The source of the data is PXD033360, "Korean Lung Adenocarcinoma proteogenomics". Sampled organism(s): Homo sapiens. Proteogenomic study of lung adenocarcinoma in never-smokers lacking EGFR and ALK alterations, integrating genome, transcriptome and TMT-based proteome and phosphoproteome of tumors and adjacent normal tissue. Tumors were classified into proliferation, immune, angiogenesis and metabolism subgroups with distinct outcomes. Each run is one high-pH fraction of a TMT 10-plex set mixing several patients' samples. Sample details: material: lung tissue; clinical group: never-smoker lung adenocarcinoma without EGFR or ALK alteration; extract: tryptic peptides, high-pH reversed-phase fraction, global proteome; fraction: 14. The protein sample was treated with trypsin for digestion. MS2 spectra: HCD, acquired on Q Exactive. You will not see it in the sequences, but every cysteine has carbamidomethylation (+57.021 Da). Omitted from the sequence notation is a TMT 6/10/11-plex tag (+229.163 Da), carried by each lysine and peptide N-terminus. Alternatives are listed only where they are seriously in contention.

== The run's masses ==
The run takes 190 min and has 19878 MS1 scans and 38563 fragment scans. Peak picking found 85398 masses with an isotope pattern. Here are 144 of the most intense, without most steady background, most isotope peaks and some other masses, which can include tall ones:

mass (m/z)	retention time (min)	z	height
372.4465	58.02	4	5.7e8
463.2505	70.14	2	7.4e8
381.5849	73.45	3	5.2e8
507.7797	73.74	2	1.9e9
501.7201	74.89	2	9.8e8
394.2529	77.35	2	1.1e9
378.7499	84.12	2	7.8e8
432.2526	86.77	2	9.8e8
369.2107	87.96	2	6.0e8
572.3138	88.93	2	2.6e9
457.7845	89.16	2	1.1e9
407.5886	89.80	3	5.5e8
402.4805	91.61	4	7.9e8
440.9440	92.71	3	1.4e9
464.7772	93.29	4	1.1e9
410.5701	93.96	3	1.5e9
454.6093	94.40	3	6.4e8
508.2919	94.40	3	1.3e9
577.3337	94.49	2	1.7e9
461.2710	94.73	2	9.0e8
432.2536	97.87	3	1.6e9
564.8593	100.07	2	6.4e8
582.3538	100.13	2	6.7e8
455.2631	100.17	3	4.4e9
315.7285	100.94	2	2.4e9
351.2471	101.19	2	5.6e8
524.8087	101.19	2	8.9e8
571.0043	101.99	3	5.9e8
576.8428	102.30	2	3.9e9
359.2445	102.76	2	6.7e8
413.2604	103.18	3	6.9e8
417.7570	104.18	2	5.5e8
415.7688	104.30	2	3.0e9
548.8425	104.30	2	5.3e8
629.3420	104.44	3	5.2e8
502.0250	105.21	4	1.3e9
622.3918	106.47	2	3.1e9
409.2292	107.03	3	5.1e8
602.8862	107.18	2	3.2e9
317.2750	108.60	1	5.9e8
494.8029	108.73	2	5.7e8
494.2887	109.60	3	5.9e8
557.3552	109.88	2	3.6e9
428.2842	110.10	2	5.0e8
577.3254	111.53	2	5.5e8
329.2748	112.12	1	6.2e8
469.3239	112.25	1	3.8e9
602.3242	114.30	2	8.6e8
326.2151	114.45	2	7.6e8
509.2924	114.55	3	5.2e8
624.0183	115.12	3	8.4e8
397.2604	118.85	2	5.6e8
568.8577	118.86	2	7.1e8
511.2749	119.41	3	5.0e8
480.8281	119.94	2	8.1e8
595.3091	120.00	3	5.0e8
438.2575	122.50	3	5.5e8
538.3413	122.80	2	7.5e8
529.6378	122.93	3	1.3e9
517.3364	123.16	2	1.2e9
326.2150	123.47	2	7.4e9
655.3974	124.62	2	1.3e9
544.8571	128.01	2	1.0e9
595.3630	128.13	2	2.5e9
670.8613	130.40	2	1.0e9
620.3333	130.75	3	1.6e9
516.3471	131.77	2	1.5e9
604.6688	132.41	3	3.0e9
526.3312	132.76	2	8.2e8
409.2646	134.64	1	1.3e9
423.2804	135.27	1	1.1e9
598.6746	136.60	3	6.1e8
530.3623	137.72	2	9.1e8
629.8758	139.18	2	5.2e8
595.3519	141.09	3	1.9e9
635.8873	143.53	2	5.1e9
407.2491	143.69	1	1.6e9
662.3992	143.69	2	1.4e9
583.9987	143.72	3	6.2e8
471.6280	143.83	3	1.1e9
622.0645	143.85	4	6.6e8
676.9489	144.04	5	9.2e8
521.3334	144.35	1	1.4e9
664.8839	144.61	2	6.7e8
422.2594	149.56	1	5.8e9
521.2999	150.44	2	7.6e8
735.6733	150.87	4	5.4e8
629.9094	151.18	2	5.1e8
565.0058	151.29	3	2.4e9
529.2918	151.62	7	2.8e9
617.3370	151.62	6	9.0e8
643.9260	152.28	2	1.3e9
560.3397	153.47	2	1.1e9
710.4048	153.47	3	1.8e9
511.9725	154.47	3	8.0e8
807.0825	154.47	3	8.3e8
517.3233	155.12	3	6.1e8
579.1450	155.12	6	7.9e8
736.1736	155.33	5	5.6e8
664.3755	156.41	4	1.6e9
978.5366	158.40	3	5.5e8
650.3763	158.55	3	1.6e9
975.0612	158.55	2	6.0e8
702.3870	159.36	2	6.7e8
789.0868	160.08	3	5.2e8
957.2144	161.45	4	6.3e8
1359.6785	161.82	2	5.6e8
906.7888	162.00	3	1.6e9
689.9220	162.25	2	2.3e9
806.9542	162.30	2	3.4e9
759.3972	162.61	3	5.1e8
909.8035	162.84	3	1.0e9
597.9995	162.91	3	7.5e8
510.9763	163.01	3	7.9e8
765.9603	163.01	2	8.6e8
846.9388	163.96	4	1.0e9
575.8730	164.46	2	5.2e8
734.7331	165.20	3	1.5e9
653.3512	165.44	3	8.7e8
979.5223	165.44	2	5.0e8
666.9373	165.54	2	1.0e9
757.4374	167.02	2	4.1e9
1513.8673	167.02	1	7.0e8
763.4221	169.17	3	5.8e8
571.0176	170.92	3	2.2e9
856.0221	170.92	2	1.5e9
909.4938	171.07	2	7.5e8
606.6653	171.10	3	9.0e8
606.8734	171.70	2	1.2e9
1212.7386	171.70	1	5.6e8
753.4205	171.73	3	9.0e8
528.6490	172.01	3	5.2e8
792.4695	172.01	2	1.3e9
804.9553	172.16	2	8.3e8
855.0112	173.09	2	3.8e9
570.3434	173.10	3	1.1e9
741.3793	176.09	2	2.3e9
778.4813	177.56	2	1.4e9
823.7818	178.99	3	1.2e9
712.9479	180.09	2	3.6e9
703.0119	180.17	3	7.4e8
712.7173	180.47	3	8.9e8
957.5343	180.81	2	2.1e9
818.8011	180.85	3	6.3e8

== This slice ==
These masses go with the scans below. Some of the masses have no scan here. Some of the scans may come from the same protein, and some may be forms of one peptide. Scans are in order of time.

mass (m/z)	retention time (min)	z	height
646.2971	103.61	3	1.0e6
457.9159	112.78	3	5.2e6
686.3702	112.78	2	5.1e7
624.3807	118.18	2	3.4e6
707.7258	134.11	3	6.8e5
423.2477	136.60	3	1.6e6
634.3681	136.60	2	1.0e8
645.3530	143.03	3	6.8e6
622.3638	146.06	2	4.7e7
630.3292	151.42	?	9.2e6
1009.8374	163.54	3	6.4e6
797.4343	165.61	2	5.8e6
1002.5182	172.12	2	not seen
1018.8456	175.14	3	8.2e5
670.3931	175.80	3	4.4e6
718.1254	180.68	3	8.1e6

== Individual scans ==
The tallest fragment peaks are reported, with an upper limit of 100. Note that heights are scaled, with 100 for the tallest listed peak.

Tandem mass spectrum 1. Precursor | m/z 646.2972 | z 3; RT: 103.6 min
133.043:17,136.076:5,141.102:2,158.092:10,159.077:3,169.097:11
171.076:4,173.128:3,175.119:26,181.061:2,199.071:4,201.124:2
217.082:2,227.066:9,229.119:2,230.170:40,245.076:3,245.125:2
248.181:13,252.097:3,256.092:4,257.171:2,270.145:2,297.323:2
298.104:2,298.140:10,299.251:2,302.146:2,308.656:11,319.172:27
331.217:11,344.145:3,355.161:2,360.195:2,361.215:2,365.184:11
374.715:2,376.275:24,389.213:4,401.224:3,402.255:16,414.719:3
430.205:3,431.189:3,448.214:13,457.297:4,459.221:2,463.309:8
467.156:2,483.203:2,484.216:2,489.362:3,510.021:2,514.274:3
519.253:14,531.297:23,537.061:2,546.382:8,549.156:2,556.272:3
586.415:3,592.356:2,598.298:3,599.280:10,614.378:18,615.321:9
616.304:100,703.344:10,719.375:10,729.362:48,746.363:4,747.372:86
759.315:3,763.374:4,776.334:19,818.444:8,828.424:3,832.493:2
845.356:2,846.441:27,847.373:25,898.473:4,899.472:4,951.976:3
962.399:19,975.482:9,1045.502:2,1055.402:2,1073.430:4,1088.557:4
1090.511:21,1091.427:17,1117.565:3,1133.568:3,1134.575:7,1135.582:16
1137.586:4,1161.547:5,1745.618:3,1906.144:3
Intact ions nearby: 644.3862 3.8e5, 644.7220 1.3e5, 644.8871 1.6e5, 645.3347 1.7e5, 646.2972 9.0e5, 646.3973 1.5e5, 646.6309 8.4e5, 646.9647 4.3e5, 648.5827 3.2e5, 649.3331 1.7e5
Hits:
1. TAEDTVEDACPAEGSR: 99%
From: Tectonin beta-propeller repeat-containing protein 1 (TECPR1, Q7Z6L1)
Annotation: Imm-C(cam) at 133.043, internal PA-CO at 141.102, y1-NH3 at 158.092, internal PA at 169.097, internal TV-CO at 173.128, y1 at 175.119, internal DT-H2O at 199.071, internal TV at 201.124, internal DT at 217.082, internal ED-H2O at 227.066, internal VE at 229.119, intact tag at 230.170, internal ED at 245.076, y2-NH3 at 245.125, internal PAE at 298.140, y3-NH3 at 302.146, y6²⁺ at 308.656, y3 at 319.172, b1 at 331.217, internal VED at 344.145, internal PAEG at 355.161, b2 at 402.255, y4-H2O at 430.205, y4-NH3 at 431.189, y4 at 448.214, y5 at 519.253, b3 at 531.297, y6-H2O at 598.298, y6-NH3 at 599.280, y6 at 616.304, a5 at 719.375, b5-H2O at 729.362, b5 at 747.372, y7-NH3 at 759.315, y7 at 776.334, a6 at 818.444, b6-H2O at 828.424, b6 at 846.441, y8 at 847.373, y9 at 962.399, b7 at 975.482, y10-H2O at 1073.430, b8 at 1090.511, b9 at 1161.547

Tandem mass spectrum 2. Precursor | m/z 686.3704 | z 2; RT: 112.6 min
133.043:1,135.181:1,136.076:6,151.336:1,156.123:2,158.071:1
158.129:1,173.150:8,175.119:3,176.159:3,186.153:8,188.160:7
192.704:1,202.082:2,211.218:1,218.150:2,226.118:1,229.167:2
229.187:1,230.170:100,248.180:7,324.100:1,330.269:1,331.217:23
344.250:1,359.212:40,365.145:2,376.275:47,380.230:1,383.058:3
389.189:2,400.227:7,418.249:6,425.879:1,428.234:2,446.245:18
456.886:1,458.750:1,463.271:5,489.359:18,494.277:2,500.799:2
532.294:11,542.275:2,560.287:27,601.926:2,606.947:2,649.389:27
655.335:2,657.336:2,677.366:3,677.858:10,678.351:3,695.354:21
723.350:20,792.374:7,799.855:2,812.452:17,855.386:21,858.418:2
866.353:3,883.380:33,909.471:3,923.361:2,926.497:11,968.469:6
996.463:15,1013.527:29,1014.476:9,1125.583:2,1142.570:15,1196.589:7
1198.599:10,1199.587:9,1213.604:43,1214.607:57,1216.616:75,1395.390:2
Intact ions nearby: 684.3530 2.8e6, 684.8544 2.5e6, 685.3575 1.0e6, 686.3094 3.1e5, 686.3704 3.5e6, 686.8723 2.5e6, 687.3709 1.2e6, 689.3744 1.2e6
Hits:
1. ESNYCLK: 99%
From: Alcohol dehydrogenase 1A (ADH1A, P07327) (or a close relative)
Annotation: Imm-C(cam) at 133.043, Imm-Y at 136.076, internal SN at 202.082, intact tag at 230.170, internal YC at 324.100, a1 at 331.217, b1 at 359.212, internal SNY at 365.145, y1 at 376.275, a2 at 418.249, b2-H2O at 428.234, b2 at 446.245, y2 at 489.359, a3 at 532.294, b3-H2O at 542.275, b3 at 560.287, y3 at 649.389, precursor-H2O²⁺ at 677.366, precursor-NH3²⁺ at 677.858, a4 at 695.354, b4 at 723.350, y4 at 812.452, a5 at 855.386, b5-NH3 at 866.353, b5 at 883.380, y5-NH3 at 909.471, y5 at 926.497, a6 at 968.469, b6 at 996.463, y6 at 1013.527

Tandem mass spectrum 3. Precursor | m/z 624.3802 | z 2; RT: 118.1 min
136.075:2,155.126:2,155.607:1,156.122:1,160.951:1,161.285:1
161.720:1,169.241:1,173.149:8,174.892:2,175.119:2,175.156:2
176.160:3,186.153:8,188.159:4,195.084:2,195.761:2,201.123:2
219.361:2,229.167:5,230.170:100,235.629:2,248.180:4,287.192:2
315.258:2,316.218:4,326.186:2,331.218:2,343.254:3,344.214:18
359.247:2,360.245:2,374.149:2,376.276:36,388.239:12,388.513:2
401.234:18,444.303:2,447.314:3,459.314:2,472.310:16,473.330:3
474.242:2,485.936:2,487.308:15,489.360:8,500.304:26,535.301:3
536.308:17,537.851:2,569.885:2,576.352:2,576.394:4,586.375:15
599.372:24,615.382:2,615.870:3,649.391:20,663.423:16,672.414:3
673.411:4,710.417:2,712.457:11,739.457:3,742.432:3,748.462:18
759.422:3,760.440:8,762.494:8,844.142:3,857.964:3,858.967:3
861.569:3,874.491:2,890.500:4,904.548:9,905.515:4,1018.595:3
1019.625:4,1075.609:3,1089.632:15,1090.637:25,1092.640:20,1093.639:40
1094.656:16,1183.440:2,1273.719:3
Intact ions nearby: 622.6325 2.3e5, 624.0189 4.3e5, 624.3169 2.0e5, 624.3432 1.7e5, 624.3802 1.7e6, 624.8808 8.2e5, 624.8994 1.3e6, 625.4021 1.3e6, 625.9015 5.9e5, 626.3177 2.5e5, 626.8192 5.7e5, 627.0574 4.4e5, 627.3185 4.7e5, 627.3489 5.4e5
Hits:
1. NGVVLCK: 99%
From: Rho guanine nucleotide exchange factor 6 (ARHGEF6, Q15052)
Annotation: intact tag at 230.170, a1 at 316.218, b1 at 344.214, y1-NH3 at 359.247, y1 at 376.276, b2 at 401.234, a3 at 472.310, b3 at 500.304, y2 at 536.308, b4 at 599.372, precursor-H2O²⁺ at 615.382, precursor-NH3²⁺ at 615.870, y3 at 649.391, b5 at 712.457, y4 at 748.462, y6 at 904.548
Probable co-eluting peptide: GTVVSSIK [z=2] - b2 at 388.239, b3 at 487.308, y2 at 489.360, y3 at 576.394, b4 at 586.375, y4 at 663.423, b5 at 673.411, b6 at 760.440, y5 at 762.494

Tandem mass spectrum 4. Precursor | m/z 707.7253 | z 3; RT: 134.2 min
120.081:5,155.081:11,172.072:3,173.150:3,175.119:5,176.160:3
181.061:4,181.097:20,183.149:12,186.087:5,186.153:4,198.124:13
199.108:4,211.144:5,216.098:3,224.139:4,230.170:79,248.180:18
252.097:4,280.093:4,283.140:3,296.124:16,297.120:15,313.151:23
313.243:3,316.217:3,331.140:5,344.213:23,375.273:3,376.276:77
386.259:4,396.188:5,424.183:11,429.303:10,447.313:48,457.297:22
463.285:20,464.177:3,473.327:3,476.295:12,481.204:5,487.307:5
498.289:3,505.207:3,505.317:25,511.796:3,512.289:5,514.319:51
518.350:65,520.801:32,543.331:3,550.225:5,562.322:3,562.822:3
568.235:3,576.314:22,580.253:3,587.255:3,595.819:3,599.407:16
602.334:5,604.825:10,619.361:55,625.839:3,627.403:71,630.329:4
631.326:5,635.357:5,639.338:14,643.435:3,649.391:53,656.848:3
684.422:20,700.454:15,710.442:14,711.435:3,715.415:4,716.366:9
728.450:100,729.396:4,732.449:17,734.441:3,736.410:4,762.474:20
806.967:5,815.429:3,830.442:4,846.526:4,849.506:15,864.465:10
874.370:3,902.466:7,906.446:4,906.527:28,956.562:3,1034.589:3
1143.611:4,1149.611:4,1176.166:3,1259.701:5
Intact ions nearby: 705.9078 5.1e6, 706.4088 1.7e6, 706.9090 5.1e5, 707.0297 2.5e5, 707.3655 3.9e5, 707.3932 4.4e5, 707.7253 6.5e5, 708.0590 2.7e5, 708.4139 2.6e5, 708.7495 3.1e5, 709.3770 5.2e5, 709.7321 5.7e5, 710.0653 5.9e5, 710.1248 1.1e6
Hits:
1. NLGLTPM[Oxidation]DQGSLMAAK: 90%
From: Metalloreductase STEAP4 (STEAP4, Q687X5)
Annotation: internal TP-H2O at 181.097, internal QG at 186.087, internal TP at 199.108, intact tag at 230.170, a1 at 316.217, b1 at 344.213, y1 at 376.276, a2 at 429.303, y2 at 447.313, b2 at 457.297, b3 at 514.319, y3 at 518.350, a4 at 599.407, b4 at 627.403, y4 at 649.391, a5 at 700.454, b5-H2O at 710.442, b5 at 728.450, y5 at 762.474, y6 at 849.506, y7 at 906.527, y8 at 1034.589, y9 at 1149.611

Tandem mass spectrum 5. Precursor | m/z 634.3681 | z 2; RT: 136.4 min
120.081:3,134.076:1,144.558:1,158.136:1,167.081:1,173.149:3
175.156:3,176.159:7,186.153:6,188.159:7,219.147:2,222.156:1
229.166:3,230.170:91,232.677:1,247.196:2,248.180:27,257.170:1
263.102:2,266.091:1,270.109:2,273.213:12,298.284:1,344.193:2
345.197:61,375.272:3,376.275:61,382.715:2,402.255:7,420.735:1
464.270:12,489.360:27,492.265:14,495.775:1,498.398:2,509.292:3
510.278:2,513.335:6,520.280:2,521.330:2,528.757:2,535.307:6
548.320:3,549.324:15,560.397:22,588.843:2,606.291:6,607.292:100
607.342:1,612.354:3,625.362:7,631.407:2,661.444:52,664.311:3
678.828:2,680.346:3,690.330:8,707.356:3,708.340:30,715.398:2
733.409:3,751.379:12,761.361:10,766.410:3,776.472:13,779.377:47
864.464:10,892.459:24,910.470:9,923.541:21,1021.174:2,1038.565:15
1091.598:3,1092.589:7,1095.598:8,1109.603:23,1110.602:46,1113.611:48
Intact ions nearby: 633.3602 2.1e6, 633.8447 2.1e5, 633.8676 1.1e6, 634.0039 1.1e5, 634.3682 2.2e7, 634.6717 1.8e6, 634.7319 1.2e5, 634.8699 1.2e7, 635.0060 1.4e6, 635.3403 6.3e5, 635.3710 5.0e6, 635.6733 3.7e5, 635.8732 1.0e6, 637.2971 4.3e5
Hits:
1. DFDTALK: 99%
From: Stress-induced-phosphoprotein 1 (STIP1, P31948)
Annotation: Imm-F at 120.081, intact tag at 230.170, internal FD at 263.102, b1 at 345.197, y1 at 376.275, a2 at 464.270, y2 at 489.360, b2 at 492.265, y3 at 560.397, b3 at 607.292, precursor-H2O²⁺ at 625.362, y4 at 661.444, a4 at 680.346, b4-H2O at 690.330, b4 at 708.340, a5 at 751.379, b5-H2O at 761.361, y5 at 776.472, b5 at 779.377, a6 at 864.464, b6 at 892.459, y6 at 923.541

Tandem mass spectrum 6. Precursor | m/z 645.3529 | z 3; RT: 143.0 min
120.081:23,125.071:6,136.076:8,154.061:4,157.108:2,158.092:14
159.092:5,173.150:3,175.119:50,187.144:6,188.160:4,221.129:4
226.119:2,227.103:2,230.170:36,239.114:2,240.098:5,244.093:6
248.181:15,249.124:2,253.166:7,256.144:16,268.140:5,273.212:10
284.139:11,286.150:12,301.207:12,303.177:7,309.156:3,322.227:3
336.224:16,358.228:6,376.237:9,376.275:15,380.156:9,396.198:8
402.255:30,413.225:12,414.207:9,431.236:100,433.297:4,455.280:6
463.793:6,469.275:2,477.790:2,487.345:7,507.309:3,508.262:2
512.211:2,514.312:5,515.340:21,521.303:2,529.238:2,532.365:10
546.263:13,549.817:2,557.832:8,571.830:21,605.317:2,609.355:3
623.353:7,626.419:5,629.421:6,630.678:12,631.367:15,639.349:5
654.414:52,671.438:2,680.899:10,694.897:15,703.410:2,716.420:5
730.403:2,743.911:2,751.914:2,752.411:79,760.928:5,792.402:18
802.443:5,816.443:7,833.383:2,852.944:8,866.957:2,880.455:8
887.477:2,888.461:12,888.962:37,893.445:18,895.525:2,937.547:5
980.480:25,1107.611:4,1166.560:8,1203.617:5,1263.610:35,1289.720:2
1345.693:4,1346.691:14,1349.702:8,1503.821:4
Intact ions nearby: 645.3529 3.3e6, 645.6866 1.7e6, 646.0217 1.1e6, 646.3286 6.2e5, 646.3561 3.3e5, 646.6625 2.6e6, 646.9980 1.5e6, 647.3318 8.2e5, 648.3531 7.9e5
Hits:
1. ATIRPWSTFVDQQR: 99%
From: Prenylated Rab acceptor protein 1 (RABAC1, Q9UI14)
Annotation: Imm-F at 120.081, y1-H2O at 157.108, y1-NH3 at 158.092, Imm-W at 159.092, y1 at 175.119, internal TF-CO at 221.129, intact tag at 230.170, internal DQ at 244.093, internal TF at 249.124, internal PW-CO at 256.144, a1 at 273.212, internal PW at 284.139, y2-NH3 at 286.150, b1 at 301.207, y2 at 303.177, b4²⁺ at 336.224, b5-NH3²⁺ at 376.237, b2 at 402.255, y3-H2O at 413.225, y3-NH3 at 414.207, y3 at 431.236, b6-NH3²⁺ at 469.275, b6²⁺ at 477.790, a3 at 487.345, b3 at 515.340, b7²⁺ at 521.303, y4-NH3 at 529.238, y4 at 546.263, b8²⁺ at 571.830, precursor-H2O³⁺ at 639.349, b4-NH3 at 654.414, b4 at 671.438, b10²⁺ at 694.897, b11²⁺ at 752.411, y6 at 792.402, b12²⁺ at 816.443, y7 at 893.445, b6-NH3 at 937.547, y8 at 980.480, y9 at 1166.560, y10 at 1263.610, b9 at 1289.720, b11 at 1503.821

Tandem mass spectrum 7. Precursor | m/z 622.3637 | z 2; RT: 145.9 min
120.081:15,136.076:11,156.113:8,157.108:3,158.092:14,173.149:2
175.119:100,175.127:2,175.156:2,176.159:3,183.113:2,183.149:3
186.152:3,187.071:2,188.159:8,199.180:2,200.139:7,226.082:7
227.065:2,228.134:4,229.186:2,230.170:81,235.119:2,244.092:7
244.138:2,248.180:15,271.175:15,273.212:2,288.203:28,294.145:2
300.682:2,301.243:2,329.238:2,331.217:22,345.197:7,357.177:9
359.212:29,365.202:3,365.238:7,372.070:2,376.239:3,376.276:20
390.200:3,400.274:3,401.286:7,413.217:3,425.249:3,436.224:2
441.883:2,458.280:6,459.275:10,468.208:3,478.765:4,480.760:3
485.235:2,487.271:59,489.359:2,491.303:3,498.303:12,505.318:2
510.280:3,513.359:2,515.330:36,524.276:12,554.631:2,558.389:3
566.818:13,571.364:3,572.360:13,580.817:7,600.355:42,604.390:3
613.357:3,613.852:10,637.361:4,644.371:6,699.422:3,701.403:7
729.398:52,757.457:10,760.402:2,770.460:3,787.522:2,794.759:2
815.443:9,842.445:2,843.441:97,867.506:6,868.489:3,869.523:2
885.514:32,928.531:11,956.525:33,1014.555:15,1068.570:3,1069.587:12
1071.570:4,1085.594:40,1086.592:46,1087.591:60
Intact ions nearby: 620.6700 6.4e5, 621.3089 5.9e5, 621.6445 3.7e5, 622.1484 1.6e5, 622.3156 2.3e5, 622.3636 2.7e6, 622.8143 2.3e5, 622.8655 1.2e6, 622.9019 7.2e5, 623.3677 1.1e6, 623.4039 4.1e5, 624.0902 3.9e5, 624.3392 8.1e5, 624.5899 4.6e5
Hits:
1. EQIENLLR: 99%
From: Glucose 1,6-bisphosphate synthase (PGM2L1, Q6PCE3)
Annotation: y1-H2O at 157.108, y1-NH3 at 158.092, y1 at 175.119, internal NL-CO at 200.139, internal EN-H2O at 226.082, internal NL at 228.134, intact tag at 230.170, internal EN at 244.092, y2-NH3 at 271.175, y2 at 288.203, a1 at 331.217, internal IEN at 357.177, b1 at 359.212, y3 at 401.286, a2 at 459.275, internal QIEN at 485.235, b2 at 487.271, y4-NH3 at 498.303, y4 at 515.330, a3 at 572.360, b3 at 600.355, precursor-H2O²⁺ at 613.357, precursor-NH3²⁺ at 613.852, y5 at 644.371, a4 at 701.403, b4 at 729.398, y6 at 757.457, a5 at 815.443, b5 at 843.441, y7-H2O at 867.506, y7-NH3 at 868.489, y7 at 885.514, a6 at 928.531, b6 at 956.525

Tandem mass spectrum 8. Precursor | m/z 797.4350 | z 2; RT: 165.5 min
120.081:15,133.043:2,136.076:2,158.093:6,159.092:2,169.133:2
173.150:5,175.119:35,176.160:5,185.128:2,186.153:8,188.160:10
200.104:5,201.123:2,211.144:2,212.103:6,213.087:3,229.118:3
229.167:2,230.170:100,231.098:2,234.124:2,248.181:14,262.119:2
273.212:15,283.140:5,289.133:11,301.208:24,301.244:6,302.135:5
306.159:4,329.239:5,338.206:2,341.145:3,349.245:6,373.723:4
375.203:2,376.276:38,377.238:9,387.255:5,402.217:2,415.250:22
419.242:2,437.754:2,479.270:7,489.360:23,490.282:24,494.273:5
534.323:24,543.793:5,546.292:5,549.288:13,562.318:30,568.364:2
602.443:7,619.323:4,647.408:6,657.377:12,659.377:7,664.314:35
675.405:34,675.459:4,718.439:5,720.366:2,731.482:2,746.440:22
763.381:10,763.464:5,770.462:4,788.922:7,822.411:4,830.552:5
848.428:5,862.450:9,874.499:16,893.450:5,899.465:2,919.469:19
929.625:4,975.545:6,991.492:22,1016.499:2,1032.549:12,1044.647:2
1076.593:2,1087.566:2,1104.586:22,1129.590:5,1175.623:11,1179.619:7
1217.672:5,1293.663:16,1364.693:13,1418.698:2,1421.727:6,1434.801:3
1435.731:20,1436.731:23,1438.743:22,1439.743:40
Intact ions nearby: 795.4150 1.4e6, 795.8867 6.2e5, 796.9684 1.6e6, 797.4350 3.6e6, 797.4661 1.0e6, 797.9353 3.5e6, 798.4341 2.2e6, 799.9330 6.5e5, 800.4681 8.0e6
Hits: unknown

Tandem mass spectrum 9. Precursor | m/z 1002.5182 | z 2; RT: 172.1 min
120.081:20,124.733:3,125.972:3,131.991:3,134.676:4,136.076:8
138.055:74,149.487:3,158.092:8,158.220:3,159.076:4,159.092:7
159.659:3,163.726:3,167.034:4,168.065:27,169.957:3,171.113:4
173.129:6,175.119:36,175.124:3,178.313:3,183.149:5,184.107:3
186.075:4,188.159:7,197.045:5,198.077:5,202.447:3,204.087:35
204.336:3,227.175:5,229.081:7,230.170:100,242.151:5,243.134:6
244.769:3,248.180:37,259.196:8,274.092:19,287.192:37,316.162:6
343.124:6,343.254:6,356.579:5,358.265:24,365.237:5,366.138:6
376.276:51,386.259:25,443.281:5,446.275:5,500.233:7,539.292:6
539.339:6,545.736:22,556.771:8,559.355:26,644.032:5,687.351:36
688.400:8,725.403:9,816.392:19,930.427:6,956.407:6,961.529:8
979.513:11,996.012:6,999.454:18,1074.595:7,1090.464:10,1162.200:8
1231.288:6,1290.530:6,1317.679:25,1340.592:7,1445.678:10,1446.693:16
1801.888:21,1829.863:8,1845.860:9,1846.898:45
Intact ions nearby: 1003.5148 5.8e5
Hits:
1. GVGT[Formyl]DENCLIEILASR: 90%
From: Annexin A10 (ANXA10, Q9UJ72)
Annotation: y1-NH3 at 158.092, y1 at 175.119, intact tag at 230.170, a1 at 259.196, b1 at 287.192, y3-NH3 at 316.162, a2 at 358.265, b2 at 386.259, b3 at 443.281, y4 at 446.275, y5 at 559.355, b5 at 687.351, y6 at 688.400, b6 at 816.392, b7 at 930.427, y9 at 1074.595, b8 at 1090.464, y11 at 1317.679, b11 at 1445.678, b11 13C at 1446.693

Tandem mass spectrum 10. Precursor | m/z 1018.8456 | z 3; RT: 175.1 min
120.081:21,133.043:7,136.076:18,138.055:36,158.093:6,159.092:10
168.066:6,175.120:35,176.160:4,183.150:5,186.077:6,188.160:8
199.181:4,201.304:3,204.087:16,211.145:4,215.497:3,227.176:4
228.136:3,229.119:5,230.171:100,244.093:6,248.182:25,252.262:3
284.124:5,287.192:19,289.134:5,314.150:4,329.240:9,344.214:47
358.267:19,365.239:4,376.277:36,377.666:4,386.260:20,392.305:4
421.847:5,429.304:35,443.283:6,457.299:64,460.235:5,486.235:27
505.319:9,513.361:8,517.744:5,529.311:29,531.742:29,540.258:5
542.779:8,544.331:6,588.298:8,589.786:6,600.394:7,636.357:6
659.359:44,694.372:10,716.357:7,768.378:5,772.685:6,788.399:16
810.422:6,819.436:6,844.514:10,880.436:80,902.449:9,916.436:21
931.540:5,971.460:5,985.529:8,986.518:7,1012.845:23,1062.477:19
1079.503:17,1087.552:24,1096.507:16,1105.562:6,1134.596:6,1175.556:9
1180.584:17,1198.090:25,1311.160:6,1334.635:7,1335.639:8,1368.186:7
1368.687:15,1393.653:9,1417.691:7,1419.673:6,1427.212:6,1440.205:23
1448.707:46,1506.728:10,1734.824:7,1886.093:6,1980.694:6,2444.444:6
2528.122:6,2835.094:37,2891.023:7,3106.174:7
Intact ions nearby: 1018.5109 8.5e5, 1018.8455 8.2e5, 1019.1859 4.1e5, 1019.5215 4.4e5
Hits:
1. GVGTDENCLIEILASRTN[Deamidated]GEIFQMR with an M+1 precursor: 90%
From: Annexin A10 (ANXA10, Q9UJ72)
Annotation: Imm-F at 120.081, Imm-C(cam) at 133.043, y1-NH3 at 158.093, y1 at 175.120, intact tag at 230.171, b1 at 287.192, y2-NH3 at 289.134, a2 at 358.267, b2 at 386.260, b3 at 443.283, b4 at 544.331, b5 at 659.359, y5 at 694.372, b6 at 788.399, y14-NH3²⁺ at 810.422, y7 at 880.436, b7 at 902.449, precursor-NH3³⁺ at 1012.845, b8 at 1062.477, b18²⁺ at 1087.552, y9 at 1096.507, b9 at 1175.556, b20²⁺ at 1180.584, y20²⁺ at 1198.090, y23²⁺ at 1334.635, y12-NH3 at 1393.653, b11 at 1417.691, b24²⁺ at 1440.205, y13-NH3 at 1506.728

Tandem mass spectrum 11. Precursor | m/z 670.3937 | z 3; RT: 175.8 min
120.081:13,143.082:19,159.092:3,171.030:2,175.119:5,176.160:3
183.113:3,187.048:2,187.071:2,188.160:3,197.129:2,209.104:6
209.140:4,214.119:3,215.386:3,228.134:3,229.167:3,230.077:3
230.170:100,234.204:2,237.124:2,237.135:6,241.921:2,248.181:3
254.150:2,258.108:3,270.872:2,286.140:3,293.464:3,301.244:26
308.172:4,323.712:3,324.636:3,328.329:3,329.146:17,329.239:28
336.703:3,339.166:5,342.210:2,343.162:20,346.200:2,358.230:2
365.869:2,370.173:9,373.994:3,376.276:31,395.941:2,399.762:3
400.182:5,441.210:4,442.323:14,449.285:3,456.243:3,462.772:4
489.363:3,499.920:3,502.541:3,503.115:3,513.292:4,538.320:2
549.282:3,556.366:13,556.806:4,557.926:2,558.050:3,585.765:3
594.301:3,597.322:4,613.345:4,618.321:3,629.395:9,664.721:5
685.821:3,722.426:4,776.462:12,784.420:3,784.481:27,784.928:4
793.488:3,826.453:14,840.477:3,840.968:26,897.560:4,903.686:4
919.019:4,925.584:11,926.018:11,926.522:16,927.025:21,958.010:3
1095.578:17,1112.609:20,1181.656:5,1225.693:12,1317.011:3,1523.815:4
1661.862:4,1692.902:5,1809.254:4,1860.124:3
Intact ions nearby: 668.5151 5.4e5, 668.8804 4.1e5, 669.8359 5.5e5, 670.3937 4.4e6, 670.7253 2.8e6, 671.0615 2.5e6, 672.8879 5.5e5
Hits:
1. VLNDIISTMFNRK: 99%
From: Protein OSCP1 (OSCP1, Q8WVF1)
Annotation: Imm-F at 120.081, intact tag at 230.170, a1 at 301.244, y3²⁺ at 323.712, b1 at 329.239, internal LND at 343.162, y1 at 376.276, b2 at 442.323, internal LNDI at 456.243, y5²⁺ at 462.772, y6²⁺ at 513.292, b3 at 556.366, y7²⁺ at 556.806, y8²⁺ at 613.345, y3-NH3 at 629.395, precursor-NH3³⁺ at 664.721, y4-NH3 at 776.462, y11²⁺ at 784.420, b5 at 784.481, y11²⁺ 13C at 784.928, y4 at 793.488, y12²⁺ at 840.968, b6 at 897.560, y7-NH3 at 1095.578, y7 at 1112.609, y8 at 1225.693

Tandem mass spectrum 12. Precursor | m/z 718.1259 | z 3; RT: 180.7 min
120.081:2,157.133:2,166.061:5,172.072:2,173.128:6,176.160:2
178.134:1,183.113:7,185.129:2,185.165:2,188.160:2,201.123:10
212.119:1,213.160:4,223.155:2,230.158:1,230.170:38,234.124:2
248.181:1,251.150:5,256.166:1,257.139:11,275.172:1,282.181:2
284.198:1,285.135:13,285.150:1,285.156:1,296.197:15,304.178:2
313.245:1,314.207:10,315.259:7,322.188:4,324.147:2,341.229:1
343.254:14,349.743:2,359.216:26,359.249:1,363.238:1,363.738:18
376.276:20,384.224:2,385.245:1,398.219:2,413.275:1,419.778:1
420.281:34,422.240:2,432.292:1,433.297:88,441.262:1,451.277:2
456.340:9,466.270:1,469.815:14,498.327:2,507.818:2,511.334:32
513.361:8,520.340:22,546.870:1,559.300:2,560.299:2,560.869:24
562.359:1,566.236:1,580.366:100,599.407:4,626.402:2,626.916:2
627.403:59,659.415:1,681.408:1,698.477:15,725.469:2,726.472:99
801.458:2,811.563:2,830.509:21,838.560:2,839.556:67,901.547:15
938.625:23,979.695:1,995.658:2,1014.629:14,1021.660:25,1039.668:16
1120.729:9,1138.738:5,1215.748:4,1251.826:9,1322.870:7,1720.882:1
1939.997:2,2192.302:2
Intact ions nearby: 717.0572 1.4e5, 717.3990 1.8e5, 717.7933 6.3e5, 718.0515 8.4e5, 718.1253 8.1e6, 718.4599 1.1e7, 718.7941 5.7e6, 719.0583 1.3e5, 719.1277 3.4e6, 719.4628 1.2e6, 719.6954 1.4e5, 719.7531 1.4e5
Hits:
1. LLGNVLVTVLAIHFGK: 99%
From: Hemoglobin subunit gamma-1 (HBG1, P69891) (or a close relative)
Annotation: Imm-F at 120.081, internal LA-CO at 157.133, internal GN at 172.072, internal VT-CO at 173.128, internal VT-H2O at 183.113, internal LA at 185.129, internal VL-CO at 185.165, internal VT at 201.123, internal VL at 213.160, internal IH-CO at 223.155, intact tag at 230.170, internal IH at 251.150, internal HF-CO at 257.139, internal VLA at 284.198, internal HF at 285.135, internal LGN at 285.156, internal LVT-H2O at 296.197, internal LVT at 314.207, a1 at 315.259, internal AIH at 322.188, b1 at 343.254, y4²⁺ at 359.216, y1-NH3 at 359.249, y1 at 376.276, internal LGNV at 384.224, internal TVLA at 385.245, internal IHF at 398.219, internal VLVT at 413.275, y2 at 433.297, y6²⁺ at 451.277, b2 at 456.340, y7²⁺ at 507.818, b3 at 513.361, y3-H2O at 562.359, y3 at 580.366, a4 at 599.407, b4 at 627.403, a5 at 698.477, b5 at 726.472, a6 at 811.563, y5 at 830.509, b6 at 839.556, y6 at 901.547, b7 at 938.625, y7 at 1014.629, b8-H2O at 1021.660, b8 at 1039.668, b9-H2O at 1120.729, b9 at 1138.738, b10 at 1251.826, b11 at 1322.870

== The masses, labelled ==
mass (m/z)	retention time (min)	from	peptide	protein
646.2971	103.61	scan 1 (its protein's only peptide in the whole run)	TAEDTVEDACPAEGSR	TECPR1 (rests on one peptide)
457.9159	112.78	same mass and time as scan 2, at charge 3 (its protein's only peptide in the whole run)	ESNYCLK	ADH1A (or a close relative) (rests on one peptide)
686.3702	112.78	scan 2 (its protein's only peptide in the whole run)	ESNYCLK	ADH1A (or a close relative) (rests on one peptide)
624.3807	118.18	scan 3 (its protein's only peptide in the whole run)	NGVVLCK	ARHGEF6 (rests on one peptide)
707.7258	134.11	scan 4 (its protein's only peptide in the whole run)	NLGLTPM[Oxidation]DQGSLMAAK	STEAP4 (rests on one peptide)
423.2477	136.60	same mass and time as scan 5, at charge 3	DFDTALK	STIP1
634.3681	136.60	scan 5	DFDTALK	STIP1
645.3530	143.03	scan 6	ATIRPWSTFVDQQR	RABAC1
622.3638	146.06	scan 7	EQIENLLR	PGM2L1
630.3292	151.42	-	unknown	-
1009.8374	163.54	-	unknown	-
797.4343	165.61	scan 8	unknown	-
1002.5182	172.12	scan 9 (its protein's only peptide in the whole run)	GVGT[Formyl]DENCLIEILASR	ANXA10 (rests on one peptide)
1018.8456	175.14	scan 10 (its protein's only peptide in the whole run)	GVGTDENCLIEILASRTN[Deamidated]GEIFQMR with an M+1 precursor	ANXA10 (rests on one peptide)
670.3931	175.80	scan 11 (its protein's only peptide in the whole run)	VLNDIISTMFNRK	OSCP1 (rests on one peptide)
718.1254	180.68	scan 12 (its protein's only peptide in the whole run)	LLGNVLVTVLAIHFGK	HBG1 (or a close relative) (rests on one peptide)

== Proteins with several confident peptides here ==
- Scans 9 and 10: 2 peptides of Annexin A10 (ANXA10, Q9UJ72). These scans cover residues 104-128 of its 324 residues.